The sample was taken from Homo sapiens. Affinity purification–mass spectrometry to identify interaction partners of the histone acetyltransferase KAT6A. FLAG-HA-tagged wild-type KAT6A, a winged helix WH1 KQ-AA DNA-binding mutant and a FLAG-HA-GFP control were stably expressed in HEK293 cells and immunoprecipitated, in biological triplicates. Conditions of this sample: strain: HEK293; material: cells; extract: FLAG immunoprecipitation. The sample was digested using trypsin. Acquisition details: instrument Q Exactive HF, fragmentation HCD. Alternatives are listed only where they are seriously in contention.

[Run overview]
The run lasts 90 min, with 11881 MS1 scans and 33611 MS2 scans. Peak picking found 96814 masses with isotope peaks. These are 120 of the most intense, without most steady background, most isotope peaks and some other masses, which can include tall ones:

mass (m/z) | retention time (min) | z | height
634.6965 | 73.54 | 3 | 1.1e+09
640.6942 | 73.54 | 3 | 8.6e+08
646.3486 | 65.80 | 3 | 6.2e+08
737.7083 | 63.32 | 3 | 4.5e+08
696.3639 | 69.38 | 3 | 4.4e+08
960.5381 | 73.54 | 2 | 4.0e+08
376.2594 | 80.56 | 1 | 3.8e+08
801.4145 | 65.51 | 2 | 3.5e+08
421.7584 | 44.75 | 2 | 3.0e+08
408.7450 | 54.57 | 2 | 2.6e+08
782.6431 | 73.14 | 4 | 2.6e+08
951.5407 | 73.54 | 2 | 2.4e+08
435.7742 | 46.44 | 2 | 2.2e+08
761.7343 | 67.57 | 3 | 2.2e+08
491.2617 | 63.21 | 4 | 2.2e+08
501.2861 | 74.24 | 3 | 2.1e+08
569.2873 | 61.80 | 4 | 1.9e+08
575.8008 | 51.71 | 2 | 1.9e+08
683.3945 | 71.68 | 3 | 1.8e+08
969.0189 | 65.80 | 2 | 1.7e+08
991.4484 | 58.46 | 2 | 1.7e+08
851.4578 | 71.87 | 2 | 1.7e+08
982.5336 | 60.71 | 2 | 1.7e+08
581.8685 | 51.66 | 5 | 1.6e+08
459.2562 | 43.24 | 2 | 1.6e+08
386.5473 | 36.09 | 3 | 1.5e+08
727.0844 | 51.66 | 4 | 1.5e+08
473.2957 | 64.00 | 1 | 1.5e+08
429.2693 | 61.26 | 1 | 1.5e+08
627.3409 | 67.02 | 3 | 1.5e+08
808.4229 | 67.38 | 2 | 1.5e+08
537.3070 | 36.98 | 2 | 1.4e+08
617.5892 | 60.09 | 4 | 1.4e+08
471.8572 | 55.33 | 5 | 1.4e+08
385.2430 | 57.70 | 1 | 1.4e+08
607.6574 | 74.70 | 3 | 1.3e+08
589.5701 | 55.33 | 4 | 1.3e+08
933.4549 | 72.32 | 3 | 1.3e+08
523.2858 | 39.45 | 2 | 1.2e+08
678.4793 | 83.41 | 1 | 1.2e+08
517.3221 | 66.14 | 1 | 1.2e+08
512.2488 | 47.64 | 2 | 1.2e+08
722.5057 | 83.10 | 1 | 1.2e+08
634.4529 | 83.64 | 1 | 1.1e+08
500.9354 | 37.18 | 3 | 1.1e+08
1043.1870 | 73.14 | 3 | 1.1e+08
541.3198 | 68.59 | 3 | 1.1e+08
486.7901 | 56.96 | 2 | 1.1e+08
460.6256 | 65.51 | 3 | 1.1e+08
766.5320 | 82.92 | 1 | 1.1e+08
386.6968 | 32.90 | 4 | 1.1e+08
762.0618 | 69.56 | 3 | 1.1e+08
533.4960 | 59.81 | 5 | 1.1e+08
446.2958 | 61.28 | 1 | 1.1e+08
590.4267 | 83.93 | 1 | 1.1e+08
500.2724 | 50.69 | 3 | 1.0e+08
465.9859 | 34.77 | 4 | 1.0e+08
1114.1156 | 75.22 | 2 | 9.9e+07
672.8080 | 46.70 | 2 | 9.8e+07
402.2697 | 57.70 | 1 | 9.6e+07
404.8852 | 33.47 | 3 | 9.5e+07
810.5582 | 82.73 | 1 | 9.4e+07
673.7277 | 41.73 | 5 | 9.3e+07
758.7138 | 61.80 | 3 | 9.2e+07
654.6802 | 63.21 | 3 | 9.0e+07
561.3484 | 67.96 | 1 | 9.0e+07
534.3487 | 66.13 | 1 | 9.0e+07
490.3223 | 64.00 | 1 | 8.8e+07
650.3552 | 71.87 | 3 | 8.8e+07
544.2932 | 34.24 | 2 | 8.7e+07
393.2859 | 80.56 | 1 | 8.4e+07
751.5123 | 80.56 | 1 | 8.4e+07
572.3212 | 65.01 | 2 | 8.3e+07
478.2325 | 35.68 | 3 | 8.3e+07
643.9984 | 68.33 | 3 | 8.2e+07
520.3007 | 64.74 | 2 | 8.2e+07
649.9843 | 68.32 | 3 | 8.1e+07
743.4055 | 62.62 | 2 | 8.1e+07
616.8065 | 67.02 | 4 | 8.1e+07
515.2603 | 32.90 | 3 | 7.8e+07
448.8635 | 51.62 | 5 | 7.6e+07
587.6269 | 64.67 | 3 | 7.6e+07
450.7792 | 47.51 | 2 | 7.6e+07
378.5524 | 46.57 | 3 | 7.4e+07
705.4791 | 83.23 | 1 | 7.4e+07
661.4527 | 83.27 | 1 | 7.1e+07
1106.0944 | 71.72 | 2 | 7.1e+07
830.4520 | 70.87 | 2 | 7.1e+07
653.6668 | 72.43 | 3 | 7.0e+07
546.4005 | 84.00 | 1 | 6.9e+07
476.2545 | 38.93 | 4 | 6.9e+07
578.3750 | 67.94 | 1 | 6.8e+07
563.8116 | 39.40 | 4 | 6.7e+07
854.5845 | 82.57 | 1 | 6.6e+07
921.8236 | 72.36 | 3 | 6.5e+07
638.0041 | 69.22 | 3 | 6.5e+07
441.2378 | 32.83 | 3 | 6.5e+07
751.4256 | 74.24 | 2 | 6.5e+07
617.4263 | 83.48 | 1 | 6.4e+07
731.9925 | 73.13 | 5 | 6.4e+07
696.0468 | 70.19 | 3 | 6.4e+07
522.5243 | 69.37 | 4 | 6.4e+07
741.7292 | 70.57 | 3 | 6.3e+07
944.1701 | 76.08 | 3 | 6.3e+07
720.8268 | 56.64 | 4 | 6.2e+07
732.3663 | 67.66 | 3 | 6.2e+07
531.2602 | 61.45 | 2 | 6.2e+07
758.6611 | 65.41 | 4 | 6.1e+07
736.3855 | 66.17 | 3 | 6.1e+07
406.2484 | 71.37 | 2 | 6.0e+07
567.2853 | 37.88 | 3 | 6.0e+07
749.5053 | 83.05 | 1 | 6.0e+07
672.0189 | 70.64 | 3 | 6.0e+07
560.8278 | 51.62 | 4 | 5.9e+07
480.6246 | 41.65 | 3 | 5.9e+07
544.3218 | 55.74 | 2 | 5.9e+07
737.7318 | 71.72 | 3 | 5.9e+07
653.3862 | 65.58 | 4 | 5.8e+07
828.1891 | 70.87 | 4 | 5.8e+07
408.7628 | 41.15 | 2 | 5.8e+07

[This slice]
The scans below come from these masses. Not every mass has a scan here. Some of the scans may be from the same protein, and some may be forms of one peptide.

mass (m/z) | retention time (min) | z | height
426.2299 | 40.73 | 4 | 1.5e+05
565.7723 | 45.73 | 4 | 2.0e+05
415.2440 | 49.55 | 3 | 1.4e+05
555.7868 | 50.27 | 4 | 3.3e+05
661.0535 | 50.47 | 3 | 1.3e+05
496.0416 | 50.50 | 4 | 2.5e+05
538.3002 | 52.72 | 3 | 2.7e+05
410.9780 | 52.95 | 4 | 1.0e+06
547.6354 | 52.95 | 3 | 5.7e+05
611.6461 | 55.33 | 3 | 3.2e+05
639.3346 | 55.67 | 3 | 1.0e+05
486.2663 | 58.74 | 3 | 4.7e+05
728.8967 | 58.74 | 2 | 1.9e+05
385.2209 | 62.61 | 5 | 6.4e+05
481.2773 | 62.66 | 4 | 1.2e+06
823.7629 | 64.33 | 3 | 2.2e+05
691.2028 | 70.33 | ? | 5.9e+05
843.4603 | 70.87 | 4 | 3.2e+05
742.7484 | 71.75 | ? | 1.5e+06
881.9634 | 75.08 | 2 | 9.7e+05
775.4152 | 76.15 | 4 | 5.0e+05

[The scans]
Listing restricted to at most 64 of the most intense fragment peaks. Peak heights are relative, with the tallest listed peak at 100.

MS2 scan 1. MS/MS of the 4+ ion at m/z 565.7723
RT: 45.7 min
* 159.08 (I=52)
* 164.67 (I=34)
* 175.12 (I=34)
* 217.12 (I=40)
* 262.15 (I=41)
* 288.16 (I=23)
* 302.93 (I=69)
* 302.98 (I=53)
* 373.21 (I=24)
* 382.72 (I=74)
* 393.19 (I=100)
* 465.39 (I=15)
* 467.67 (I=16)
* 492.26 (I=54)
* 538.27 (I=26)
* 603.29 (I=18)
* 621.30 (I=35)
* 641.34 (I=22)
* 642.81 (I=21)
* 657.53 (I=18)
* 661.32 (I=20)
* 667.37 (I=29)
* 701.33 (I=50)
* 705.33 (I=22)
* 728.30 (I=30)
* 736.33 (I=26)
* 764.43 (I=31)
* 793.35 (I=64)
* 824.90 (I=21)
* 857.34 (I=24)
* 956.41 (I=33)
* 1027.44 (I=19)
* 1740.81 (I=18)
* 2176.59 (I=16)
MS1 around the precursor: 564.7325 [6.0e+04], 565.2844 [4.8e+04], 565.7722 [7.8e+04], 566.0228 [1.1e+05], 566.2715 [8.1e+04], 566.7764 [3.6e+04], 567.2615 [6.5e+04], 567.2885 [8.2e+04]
Candidate peptides:
#1 SASETHHLLKEAYGDEVMSR [confident, 99%]
Matched peaks: 175.12 = y1; 262.15 = y2; 393.19 = y3; 492.26 = y4; 621.30 = y5; 736.33 = y6; 793.35 = y7; 956.41 = y8; 1027.44 = y9; 642.81 = y11^2; 701.33 = y18^3; 159.08 = b2; 603.29 = y5-H2O

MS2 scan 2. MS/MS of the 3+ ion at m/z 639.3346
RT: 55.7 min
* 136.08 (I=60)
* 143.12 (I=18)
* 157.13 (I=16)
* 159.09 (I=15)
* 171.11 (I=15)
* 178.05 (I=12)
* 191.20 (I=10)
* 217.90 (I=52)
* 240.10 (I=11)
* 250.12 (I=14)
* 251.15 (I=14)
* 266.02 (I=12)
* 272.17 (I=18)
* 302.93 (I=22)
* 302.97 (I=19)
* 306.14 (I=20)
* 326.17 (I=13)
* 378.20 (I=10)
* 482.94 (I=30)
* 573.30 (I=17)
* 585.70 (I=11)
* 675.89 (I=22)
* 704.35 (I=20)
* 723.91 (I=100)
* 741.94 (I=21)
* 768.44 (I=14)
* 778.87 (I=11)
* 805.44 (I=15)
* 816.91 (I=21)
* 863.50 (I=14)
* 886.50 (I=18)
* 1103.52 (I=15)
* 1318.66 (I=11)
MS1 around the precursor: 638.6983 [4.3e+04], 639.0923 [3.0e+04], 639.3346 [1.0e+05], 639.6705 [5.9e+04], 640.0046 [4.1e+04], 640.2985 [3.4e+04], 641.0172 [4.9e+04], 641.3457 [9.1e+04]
Candidate peptides:
#1 VALSNISKDGNLMETAPR [fairly confident, 90%]
Matched peaks: 272.17 = y2; 573.30 = y5; 704.35 = y6; 1103.52 = y10; 1318.66 = y12; 816.91 = y15^2; 171.11 = b2; 778.87 = b15-NH3^2; 143.12 = a2

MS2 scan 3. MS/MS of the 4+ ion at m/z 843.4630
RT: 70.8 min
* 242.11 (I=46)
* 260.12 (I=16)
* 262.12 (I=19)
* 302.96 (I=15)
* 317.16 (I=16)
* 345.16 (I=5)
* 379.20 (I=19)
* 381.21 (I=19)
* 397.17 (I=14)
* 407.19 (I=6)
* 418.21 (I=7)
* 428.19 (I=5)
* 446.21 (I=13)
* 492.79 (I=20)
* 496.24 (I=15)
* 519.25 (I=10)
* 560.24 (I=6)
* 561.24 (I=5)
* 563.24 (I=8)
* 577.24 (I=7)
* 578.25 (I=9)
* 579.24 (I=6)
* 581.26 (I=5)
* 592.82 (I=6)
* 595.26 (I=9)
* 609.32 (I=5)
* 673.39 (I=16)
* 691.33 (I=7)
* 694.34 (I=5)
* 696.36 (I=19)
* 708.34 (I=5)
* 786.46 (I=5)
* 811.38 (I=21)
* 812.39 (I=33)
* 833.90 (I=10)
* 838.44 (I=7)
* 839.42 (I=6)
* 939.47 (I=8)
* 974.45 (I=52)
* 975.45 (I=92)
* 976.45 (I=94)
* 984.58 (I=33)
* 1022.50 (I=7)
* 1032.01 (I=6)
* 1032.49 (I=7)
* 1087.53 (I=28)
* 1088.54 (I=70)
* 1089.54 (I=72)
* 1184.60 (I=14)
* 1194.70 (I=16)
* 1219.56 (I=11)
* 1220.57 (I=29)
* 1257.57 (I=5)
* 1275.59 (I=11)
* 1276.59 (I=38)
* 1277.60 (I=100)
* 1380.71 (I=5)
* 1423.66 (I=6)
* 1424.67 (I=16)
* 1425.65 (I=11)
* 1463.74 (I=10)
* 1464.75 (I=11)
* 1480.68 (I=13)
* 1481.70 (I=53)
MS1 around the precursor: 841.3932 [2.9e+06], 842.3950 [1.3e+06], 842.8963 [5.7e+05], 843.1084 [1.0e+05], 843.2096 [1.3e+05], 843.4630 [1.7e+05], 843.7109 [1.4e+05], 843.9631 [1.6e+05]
Candidate peptides:
#1 FRVHSIIESDPVTPPSDPSIPIPTLPSVTAAK selected as M+2 [fairly confident, 90%]
Matched peaks: 673.39 = y7; 786.46 = y8; 984.58 = y10; 492.79 = y10^2; 1194.70 = y12; 1184.60 = b10; 592.82 = b10^2; 1380.71 = b12; 838.44 = b15^2; 939.47 = b17^2; 609.32 = b5-H2O; 1463.74 = b13-H2O; 1464.75 = b13-NH3; 1022.50 = b19-H2O^2

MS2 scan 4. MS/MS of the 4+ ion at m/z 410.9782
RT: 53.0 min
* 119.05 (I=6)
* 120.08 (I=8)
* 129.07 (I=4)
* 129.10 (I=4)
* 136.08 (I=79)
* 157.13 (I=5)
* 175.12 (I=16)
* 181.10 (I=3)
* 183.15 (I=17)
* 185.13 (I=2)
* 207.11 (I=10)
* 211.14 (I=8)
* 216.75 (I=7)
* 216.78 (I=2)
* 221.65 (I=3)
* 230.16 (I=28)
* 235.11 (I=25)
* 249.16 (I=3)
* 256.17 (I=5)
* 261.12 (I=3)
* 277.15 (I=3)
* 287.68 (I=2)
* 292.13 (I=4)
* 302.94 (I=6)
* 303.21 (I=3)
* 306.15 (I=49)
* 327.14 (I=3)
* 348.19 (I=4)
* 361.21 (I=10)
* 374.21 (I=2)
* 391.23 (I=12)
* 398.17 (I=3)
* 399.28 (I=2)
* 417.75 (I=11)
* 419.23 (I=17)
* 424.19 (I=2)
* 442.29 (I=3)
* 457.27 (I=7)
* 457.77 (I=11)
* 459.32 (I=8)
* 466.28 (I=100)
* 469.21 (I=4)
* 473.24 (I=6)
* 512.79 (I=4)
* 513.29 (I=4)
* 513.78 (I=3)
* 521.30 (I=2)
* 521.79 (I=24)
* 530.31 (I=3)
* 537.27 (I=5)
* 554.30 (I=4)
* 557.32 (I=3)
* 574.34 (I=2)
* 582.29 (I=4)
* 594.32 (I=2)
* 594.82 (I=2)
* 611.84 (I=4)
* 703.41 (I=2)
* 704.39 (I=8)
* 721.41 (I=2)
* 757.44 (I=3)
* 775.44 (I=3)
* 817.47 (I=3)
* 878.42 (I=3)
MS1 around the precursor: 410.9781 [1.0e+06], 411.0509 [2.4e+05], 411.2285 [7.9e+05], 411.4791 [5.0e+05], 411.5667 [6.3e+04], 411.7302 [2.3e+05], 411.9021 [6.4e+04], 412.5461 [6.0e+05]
Candidate peptides:
#1 YAALYQPLFDKRR [confident, 99%]
Matched peaks: 175.12 = y1; 459.32 = y3; 230.16 = y3^2; 574.34 = y4; 287.68 = y4^2; 721.41 = y5; 361.21 = y5^2; 417.75 = y6^2; 466.28 = y7^2; 530.31 = y8^2; 611.84 = y9^2; 235.11 = b2; 306.15 = b3; 419.23 = b4; 582.29 = b5; 442.29 = y3-NH3; 221.65 = y3-NH3^2; 557.32 = y4-NH3; 703.41 = y5-H2O; 704.39 = y5-NH3; 817.47 = y6-NH3; 457.27 = y7-H2O^2; 457.77 = y7-NH3^2; 521.30 = y8-H2O^2; 521.79 = y8-NH3^2; 207.11 = a2; 391.23 = a4; 554.30 = a5; 157.13 = internal-AL-CO; 183.15 = internal-PL-CO; 185.13 = internal-AL; 211.14 = internal-PL; 249.16 = internal-LY-CO; 256.17 = internal-AAL; 277.15 = internal-LY; 292.13 = internal-YQ; 348.19 = internal-ALY; 473.24 = internal-PLFD; 757.44 = internal-PLFDKR; 120.08 = imm(F); 136.08 = imm(Y)

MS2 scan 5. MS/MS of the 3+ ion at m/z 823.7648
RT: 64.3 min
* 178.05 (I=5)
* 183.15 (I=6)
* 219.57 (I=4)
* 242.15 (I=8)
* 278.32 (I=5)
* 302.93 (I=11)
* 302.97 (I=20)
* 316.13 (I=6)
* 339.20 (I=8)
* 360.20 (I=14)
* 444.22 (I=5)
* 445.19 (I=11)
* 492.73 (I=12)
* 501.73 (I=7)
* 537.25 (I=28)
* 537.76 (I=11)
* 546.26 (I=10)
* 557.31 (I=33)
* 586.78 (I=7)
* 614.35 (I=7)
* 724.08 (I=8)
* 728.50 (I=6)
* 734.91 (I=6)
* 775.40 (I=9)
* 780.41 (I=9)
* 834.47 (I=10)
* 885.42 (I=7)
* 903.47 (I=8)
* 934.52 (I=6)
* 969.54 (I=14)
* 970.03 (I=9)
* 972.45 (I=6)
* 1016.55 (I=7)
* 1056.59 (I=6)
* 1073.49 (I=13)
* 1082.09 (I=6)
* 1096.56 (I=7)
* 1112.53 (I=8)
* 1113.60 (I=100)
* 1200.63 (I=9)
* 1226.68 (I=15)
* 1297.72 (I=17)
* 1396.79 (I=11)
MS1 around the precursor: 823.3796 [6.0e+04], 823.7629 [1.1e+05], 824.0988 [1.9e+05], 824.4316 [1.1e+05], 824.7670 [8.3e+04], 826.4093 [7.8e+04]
Candidate peptides:
#1 MPSESAAQSLAVALPLQTKADANR [confident, 99%]
Matched peaks: 360.20 = y3; 546.26 = y5; 775.40 = y7; 903.47 = y8; 1016.55 = y9; 1113.60 = y10; 557.31 = y10^2; 1226.68 = y11; 1297.72 = y12; 1396.79 = y13; 834.47 = y16^2; 969.54 = y19^2; 316.13 = b3; 1073.49 = b11; 1096.56 = y10-NH3; 242.15 = internal-LQ; 339.20 = internal-PLQ

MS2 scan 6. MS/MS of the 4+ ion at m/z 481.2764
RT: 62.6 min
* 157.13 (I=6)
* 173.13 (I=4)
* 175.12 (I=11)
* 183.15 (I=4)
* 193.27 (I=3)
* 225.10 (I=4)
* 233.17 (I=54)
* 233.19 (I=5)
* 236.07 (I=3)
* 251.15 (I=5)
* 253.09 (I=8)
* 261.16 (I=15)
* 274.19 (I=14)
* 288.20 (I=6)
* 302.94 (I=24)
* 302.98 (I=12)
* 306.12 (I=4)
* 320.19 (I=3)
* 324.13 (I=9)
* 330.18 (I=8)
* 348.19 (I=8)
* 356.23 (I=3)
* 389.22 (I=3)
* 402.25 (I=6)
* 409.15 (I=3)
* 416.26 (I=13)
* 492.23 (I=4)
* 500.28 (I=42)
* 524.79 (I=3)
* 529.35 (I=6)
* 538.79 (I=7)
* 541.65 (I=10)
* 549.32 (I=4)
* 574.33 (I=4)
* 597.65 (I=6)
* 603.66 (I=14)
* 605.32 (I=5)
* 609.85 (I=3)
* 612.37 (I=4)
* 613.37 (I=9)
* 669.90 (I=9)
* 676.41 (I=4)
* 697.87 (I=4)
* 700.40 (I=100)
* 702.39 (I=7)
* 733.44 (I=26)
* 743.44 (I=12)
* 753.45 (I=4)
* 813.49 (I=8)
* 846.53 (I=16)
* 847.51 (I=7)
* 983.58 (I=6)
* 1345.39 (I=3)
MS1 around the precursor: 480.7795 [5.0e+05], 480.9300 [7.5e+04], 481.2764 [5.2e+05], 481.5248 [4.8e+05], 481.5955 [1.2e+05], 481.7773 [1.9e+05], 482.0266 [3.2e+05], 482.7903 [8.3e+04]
Candidate peptides:
#1 LADHFGGKLHLGFIQIR [confident, 99%]
Matched peaks: 175.12 = y1; 288.20 = y2; 416.26 = y3; 529.35 = y4; 676.41 = y5; 733.44 = y6; 846.53 = y7; 983.58 = y8; 669.90 = y12^2; 743.44 = y13^2; 541.65 = y14^3; 603.66 = y16^3; 538.79 = b10^2; 157.13 = a2; 324.13 = internal-ADH; 356.23 = internal-GGKL; 389.22 = internal-FIQ
Probably co-isolated: FLSLPEVR [z=2] - 261.16 = b2; 274.19 = y2; 348.19 = b3; 500.28 = y4; 613.37 = y5; 700.40 = y6; 813.49 = y7

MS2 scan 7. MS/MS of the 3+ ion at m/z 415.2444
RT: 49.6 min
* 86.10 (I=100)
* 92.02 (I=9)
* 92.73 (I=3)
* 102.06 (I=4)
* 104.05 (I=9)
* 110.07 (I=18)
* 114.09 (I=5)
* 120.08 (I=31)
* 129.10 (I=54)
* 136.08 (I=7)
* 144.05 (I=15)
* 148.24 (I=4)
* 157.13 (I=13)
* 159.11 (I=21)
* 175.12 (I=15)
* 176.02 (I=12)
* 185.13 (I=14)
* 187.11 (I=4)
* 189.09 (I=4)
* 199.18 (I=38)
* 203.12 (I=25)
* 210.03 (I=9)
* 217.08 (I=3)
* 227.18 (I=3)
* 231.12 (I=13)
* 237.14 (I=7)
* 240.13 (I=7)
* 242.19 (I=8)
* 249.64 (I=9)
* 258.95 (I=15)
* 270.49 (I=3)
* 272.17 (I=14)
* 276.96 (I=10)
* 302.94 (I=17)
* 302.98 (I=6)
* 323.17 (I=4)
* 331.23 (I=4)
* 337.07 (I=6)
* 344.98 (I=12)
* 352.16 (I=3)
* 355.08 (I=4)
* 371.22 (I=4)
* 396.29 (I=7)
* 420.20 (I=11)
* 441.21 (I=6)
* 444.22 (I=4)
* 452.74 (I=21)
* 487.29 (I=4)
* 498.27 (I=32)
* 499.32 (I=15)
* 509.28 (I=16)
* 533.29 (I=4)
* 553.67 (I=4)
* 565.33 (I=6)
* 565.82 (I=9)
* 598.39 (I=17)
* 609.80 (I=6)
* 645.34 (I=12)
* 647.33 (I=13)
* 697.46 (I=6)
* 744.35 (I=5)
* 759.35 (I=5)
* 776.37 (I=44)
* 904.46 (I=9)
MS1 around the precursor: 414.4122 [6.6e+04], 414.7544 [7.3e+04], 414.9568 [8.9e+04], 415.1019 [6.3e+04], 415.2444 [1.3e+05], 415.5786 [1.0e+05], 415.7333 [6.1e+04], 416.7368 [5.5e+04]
Candidate peptides:
#1 LILKENLNMR [confident, 99%]
Matched peaks: 175.12 = y1; 420.20 = y3; 533.29 = y4; 647.33 = y5; 776.37 = y6; 904.46 = y7; 452.74 = y7^2; 509.28 = y8^2; 565.82 = y9^2; 227.18 = b2; 759.35 = y6-NH3; 444.22 = y7-NH3^2; 199.18 = a2; 86.10 = imm(L/I); 102.06 = imm(E); 104.05 = imm(M)
Probably co-isolated: MVVPAALK [z=2] - 231.12 = b2; 331.23 = y3; 499.32 = y5; 598.39 = y6; 697.46 = y7

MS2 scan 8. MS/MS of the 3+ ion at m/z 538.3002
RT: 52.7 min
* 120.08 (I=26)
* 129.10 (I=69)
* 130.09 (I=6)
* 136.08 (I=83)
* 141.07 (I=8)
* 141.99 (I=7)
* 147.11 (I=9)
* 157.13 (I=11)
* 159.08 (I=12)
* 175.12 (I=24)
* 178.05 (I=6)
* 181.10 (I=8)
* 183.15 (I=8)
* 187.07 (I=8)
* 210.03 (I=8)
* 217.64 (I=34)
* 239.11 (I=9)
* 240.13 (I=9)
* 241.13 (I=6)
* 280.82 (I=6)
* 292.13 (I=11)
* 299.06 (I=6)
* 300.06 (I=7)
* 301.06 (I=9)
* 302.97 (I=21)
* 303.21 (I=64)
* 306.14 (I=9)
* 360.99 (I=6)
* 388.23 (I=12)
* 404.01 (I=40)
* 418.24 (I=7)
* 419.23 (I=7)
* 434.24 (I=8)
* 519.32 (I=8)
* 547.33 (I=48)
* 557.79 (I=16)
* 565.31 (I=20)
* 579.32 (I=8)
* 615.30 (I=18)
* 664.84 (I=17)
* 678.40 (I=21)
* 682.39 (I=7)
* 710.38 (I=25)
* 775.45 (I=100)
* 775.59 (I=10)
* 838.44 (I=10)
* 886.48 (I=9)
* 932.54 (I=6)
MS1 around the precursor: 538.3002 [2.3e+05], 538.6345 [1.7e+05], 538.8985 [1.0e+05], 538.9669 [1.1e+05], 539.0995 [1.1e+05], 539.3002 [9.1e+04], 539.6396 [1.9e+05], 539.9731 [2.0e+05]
Candidate peptides:
#1 KYAALYQPLFDKR [confident, 99%]
Matched peaks: 175.12 = y1; 303.21 = y2; 418.24 = y3; 565.31 = y4; 678.40 = y5; 775.45 = y6; 388.23 = y6^2; 434.24 = b4; 547.33 = b5; 710.38 = b6; 838.44 = b7; 886.48 = y7-NH3; 682.39 = a6; 292.13 = internal-YQ; 306.14 = internal-YAA; 419.23 = internal-YAAL; 120.08 = imm(F); 136.08 = imm(Y)

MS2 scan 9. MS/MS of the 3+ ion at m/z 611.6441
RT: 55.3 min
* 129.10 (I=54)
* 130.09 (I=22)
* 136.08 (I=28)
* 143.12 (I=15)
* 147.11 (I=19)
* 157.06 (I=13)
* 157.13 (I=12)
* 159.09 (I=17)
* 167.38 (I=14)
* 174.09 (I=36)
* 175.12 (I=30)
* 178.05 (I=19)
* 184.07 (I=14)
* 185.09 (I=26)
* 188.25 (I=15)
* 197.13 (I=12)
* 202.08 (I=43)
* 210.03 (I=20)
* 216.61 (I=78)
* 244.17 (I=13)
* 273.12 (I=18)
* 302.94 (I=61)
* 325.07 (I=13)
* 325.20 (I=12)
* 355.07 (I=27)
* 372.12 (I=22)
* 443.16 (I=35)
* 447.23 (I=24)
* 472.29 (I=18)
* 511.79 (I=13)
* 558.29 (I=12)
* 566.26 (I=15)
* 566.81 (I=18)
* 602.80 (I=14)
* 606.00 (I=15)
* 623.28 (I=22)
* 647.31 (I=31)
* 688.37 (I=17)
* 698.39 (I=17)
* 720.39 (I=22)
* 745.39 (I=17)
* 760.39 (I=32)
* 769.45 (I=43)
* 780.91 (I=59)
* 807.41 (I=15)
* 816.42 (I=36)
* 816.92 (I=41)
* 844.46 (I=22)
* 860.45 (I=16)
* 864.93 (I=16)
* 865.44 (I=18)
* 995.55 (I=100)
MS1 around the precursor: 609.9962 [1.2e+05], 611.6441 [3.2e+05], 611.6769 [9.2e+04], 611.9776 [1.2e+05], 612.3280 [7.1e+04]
Candidate peptides:
#1 NSAADLEHPEPSLPLSR [confident, 99%]
Matched peaks: 175.12 = y1; 472.29 = y4; 769.45 = y7; 995.55 = y9; 566.81 = y10^2; 745.39 = y13^2; 780.91 = y14^2; 816.42 = y15^2; 202.08 = b2; 273.12 = b3; 558.29 = y10-NH3^2; 807.41 = y15-H2O^2; 184.07 = b2-H2O; 174.09 = a2; 816.92 = y15^2 iso1

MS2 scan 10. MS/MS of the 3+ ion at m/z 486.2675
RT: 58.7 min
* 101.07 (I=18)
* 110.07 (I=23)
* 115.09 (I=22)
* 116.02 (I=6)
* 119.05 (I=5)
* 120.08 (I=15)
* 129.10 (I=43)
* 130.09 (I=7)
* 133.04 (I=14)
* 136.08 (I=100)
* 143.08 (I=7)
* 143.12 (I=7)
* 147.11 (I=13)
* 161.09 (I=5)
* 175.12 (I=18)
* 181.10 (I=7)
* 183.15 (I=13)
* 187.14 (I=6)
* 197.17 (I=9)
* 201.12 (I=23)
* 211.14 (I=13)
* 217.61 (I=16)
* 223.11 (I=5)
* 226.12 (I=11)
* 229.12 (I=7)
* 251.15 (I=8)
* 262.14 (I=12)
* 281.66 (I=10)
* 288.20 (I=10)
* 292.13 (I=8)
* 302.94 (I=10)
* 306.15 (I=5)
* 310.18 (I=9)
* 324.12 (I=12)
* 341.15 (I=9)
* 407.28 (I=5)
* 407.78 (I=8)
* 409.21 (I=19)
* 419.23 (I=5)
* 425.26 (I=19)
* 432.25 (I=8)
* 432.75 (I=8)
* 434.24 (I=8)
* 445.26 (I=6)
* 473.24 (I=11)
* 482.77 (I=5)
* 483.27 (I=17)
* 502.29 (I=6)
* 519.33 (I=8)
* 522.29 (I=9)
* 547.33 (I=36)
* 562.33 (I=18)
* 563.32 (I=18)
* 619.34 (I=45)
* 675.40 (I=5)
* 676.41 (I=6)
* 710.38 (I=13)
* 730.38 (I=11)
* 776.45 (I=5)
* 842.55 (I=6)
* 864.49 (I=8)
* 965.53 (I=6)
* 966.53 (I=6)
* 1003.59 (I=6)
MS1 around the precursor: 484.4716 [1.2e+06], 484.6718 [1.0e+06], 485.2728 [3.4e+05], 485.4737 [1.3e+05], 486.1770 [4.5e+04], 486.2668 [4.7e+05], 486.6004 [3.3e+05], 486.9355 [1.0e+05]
Relative to scan 8, this peptide measures about 156.10 Da lighter. Recurring here: that scan's b4, b5 and b6. Shifted by that mass: that scan's y2 to 147.11 (y1 here), y3 to 262.14 (y2 here), y4 to 409.21 (y3 here), y5 to 522.29 (y4 here), y6 to 619.34 (y5 here).
Candidate peptides:
#1 KYAALYQPLFDK [confident, 99%]
Matched peaks: 147.11 = y1; 262.14 = y2; 409.21 = y3; 522.29 = y4; 619.34 = y5; 310.18 = y5^2; 434.24 = b4; 547.33 = b5; 710.38 = b6; 129.10 = y1-H2O; 130.09 = y1-NH3; 730.38 = y6-NH3; 519.33 = a5; 306.15 = internal-YAA; 419.23 = internal-YAAL; 473.24 = internal-PLFD; 101.07 = imm(Q); 120.08 = imm(F); 136.08 = imm(Y)

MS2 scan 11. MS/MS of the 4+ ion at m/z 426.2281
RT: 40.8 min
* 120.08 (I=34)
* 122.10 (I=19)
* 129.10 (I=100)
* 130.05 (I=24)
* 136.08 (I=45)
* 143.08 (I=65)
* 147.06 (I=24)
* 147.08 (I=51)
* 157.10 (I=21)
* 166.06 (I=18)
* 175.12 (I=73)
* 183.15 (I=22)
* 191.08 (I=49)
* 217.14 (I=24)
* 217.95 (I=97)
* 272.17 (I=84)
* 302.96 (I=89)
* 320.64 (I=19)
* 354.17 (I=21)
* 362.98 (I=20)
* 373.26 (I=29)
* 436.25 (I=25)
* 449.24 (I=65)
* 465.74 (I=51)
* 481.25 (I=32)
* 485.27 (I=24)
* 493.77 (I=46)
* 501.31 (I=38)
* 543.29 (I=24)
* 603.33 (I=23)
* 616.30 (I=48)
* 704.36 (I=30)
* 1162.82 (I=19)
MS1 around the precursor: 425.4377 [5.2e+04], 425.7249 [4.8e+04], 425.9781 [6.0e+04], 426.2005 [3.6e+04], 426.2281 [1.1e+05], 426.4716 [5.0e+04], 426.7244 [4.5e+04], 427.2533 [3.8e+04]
Candidate peptides:
#1 IMVHPHVTAVSEQPR selected as M+1 [leaning, 75%]
#2 something else [doubtful, 25%]
Matched peaks: 175.12 = y1; 272.17 = y2; 616.30 = y5; 481.25 = b4; 493.77 = b9^2; 543.29 = b10^2; 449.24 = b8-H2O^2; 217.14 = a2

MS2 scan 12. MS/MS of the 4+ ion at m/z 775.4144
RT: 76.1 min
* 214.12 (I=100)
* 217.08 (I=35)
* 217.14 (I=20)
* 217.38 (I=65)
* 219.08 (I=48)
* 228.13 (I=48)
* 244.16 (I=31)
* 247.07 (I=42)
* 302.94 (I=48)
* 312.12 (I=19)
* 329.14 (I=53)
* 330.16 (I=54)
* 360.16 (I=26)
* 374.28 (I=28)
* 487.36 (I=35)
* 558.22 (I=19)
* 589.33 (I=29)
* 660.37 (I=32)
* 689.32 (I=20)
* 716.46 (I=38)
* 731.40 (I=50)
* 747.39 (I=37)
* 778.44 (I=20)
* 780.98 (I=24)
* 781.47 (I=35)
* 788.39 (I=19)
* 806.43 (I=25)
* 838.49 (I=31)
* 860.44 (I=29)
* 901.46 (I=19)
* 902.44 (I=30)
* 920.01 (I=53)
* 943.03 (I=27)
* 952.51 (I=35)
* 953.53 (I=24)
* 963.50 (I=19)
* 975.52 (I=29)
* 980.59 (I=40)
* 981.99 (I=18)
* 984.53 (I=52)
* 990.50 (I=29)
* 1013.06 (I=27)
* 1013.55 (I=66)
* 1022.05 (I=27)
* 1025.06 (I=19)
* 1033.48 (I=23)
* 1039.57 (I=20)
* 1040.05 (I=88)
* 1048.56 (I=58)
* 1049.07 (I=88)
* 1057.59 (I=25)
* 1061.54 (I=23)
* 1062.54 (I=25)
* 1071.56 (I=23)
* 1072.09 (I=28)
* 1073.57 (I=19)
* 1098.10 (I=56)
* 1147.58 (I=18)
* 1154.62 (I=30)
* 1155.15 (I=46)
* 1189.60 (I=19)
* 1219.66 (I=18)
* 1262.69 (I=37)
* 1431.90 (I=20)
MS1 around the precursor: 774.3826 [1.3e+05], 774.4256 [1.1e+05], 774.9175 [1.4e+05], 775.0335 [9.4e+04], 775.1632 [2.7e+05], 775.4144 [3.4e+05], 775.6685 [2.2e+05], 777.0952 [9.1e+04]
Candidate peptides:
#1 NVDMLSELVQEYDEPILKHLQDIKVK selected as M+2 [confident, 99%]
Matched peaks: 374.28 = y3; 487.36 = y4; 980.59 = y8; 1431.90 = y12; 716.46 = y12^2; 780.98 = y13^2; 838.49 = y14^2; 920.01 = y15^2; 984.53 = y16^2; 1048.56 = y17^2; 1098.10 = y18^2; 1262.69 = y21^2; 214.12 = b2; 329.14 = b3; 902.44 = b8; 975.52 = y16-H2O^2; 1039.57 = y17-H2O^2; 1040.05 = y17-NH3^2; 312.12 = b3-NH3; 330.16 = internal-LSE; 360.16 = internal-DML; 1049.07 = y17^2 iso1

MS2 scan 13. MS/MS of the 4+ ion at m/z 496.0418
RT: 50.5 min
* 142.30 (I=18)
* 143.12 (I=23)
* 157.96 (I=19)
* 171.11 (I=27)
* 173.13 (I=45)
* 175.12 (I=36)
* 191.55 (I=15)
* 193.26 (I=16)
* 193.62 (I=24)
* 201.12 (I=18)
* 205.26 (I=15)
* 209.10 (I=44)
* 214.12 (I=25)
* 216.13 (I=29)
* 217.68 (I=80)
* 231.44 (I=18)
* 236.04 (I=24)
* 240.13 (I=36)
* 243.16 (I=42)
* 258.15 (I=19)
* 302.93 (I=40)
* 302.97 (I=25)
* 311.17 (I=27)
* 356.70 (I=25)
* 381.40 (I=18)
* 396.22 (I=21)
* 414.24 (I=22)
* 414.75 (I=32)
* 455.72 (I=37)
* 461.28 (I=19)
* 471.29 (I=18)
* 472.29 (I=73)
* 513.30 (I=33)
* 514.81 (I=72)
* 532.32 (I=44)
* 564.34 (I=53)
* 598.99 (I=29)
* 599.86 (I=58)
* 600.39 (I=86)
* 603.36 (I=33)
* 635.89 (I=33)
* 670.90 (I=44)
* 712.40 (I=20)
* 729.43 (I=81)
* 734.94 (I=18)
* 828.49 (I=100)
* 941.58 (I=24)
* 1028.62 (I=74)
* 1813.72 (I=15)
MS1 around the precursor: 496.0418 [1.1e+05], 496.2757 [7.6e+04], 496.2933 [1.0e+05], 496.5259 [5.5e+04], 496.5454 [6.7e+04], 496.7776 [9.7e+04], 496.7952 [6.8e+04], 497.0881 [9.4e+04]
Candidate peptides:
#1 SKTPVQAAAVSIVEKPVTR [confident, 99%]
Matched peaks: 175.12 = y1; 472.29 = y4; 600.39 = y5; 729.43 = y6; 828.49 = y7; 414.75 = y7^2; 941.58 = y8; 471.29 = y8^2; 1028.62 = y9; 514.81 = y9^2; 564.34 = y10^2; 599.86 = y11^2; 670.90 = y13^2; 734.94 = y14^2; 216.13 = b2; 414.24 = b4; 513.30 = b5; 712.40 = b7; 356.70 = b7^2; 396.22 = b4-H2O; 143.12 = internal-AV-CO; 171.11 = internal-AV; 173.13 = internal-SI-CO; 201.12 = internal-SI; 214.12 = internal-AAA; 240.13 = internal-EK-H2O; 258.15 = internal-EK

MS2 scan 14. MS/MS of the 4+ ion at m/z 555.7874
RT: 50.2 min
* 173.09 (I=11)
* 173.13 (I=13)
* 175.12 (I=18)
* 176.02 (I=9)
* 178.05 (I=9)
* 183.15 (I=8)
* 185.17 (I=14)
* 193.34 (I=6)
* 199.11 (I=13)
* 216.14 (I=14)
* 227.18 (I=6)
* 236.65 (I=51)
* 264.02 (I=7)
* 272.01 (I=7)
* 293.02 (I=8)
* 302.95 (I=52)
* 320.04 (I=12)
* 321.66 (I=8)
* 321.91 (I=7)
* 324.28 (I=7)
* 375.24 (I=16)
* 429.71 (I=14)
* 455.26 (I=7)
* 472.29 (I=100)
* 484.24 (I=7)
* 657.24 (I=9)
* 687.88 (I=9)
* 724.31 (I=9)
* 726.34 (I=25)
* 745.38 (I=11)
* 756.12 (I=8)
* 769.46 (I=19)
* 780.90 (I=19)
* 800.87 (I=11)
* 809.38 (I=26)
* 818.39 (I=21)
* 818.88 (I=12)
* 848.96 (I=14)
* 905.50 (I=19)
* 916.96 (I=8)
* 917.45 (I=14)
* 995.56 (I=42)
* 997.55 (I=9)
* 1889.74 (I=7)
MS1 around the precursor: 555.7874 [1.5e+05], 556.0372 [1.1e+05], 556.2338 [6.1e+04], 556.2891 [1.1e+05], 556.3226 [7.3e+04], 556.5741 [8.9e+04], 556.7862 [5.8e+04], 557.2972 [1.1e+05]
Against scan 9, this peptide measures about 387.21 Da heavier. The peaks in common include that scan's y1, y4, y7, y9, y13^2 and y14^2.
Candidate peptides:
#1 TASKNSAADLEHPEPSLPLSR [confident, 99%]
Matched peaks: 175.12 = y1; 375.24 = y3; 472.29 = y4; 236.65 = y4^2; 769.46 = y7; 995.56 = y9; 687.88 = y12^2; 745.38 = y13^2; 780.90 = y14^2; 916.96 = y17^2; 173.09 = b2; 726.34 = b14^2; 818.39 = b16^2; 455.26 = y4-NH3; 321.66 = b7-H2O^2; 809.38 = b16-H2O^2; 216.14 = internal-SK; 917.45 = y17^2 iso1

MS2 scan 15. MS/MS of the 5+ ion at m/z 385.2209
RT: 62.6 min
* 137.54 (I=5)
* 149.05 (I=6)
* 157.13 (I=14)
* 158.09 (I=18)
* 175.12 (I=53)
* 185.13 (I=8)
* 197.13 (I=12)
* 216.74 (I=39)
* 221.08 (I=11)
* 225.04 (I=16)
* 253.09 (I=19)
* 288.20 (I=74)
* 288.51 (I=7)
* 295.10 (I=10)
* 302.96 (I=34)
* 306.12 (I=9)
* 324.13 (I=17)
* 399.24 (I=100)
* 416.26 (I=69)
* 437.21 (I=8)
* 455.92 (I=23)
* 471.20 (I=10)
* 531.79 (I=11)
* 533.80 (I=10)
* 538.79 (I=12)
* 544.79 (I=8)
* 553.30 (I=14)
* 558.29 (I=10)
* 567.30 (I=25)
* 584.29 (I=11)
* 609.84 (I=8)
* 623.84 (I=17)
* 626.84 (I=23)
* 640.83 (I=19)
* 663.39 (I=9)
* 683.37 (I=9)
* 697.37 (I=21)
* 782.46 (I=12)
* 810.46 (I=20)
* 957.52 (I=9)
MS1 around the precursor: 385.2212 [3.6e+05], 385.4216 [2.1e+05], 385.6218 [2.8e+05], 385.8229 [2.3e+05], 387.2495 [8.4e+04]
Same neutral mass as scan 6, in a different charge state and at about the same time. Recurring here: that scan's b10^2, y1, y2 and y3.
Candidate peptides:
#1 LADHFGGKLHLGFIQIR [confident, 99%]
Matched peaks: 175.12 = y1; 288.20 = y2; 416.26 = y3; 185.13 = b2; 437.21 = b4; 584.29 = b5; 538.79 = b10^2; 623.84 = b12^2; 697.37 = b13^2; 158.09 = y1-NH3; 399.24 = y3-NH3; 157.13 = a2; 253.09 = internal-DH; 324.13 = internal-ADH; 471.20 = internal-ADHF

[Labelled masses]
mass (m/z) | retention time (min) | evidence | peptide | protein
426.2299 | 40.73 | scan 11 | IMVHPHVTAVSEQPR selected as M+1 (uncertain) | SPEN, if the peptide is right
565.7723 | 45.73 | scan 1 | SASETHHLLKEAYGDEVMSR | GVQW3
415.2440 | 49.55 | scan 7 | LILKENLNMR | GVQW3
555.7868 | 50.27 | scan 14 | TASKNSAADLEHPEPSLPLSR | SPEN
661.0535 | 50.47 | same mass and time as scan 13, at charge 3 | SKTPVQAAAVSIVEKPVTR | SPEN
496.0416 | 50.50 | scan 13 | SKTPVQAAAVSIVEKPVTR | SPEN
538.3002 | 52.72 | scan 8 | KYAALYQPLFDKR | NAP1L4
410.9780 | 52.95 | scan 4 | YAALYQPLFDKRR | NAP1L4
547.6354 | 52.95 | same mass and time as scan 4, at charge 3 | YAALYQPLFDKRR | NAP1L4
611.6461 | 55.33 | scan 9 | NSAADLEHPEPSLPLSR | SPEN
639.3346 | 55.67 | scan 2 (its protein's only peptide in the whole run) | VALSNISKDGNLMETAPR | COBL (rests on one peptide)
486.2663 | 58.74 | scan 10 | KYAALYQPLFDK | NAP1L4
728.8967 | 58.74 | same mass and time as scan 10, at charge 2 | KYAALYQPLFDK | NAP1L4
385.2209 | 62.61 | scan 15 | LADHFGGKLHLGFIQIR | LUC7L
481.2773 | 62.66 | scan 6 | LADHFGGKLHLGFIQIR | LUC7L
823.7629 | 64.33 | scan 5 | MPSESAAQSLAVALPLQTKADANR | PLRG1
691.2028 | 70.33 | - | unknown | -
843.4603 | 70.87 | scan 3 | FRVHSIIESDPVTPPSDPSIPIPTLPSVTAAK selected as M+2 | SPEN
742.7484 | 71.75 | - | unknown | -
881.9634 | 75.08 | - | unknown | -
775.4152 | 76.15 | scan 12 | NVDMLSELVQEYDEPILKHLQDIKVK selected as M+2 | NAP1L4

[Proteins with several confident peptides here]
- Scans 1 and 7: 2 peptides of Protein GVQW3 (GVQW3, Q3ZCU0). These scans cover residues 21-40 and 106-115 of its 254 residues.
- Scans 3, 9, 13 and 14: 4 peptides of Msx2-interacting protein (SPEN, Q96T58). These scans cover residues 1824-1842, 1878-1898 and 2448-2479 of its 3664 residues. Scan 11 may belong here too.
- Scans 4, 8, 10 and 12: 4 peptides of Nucleosome assembly protein 1-like 4 (NAP1L4, Q99733). These scans cover residues 94-107 and 169-194 of its 375 residues.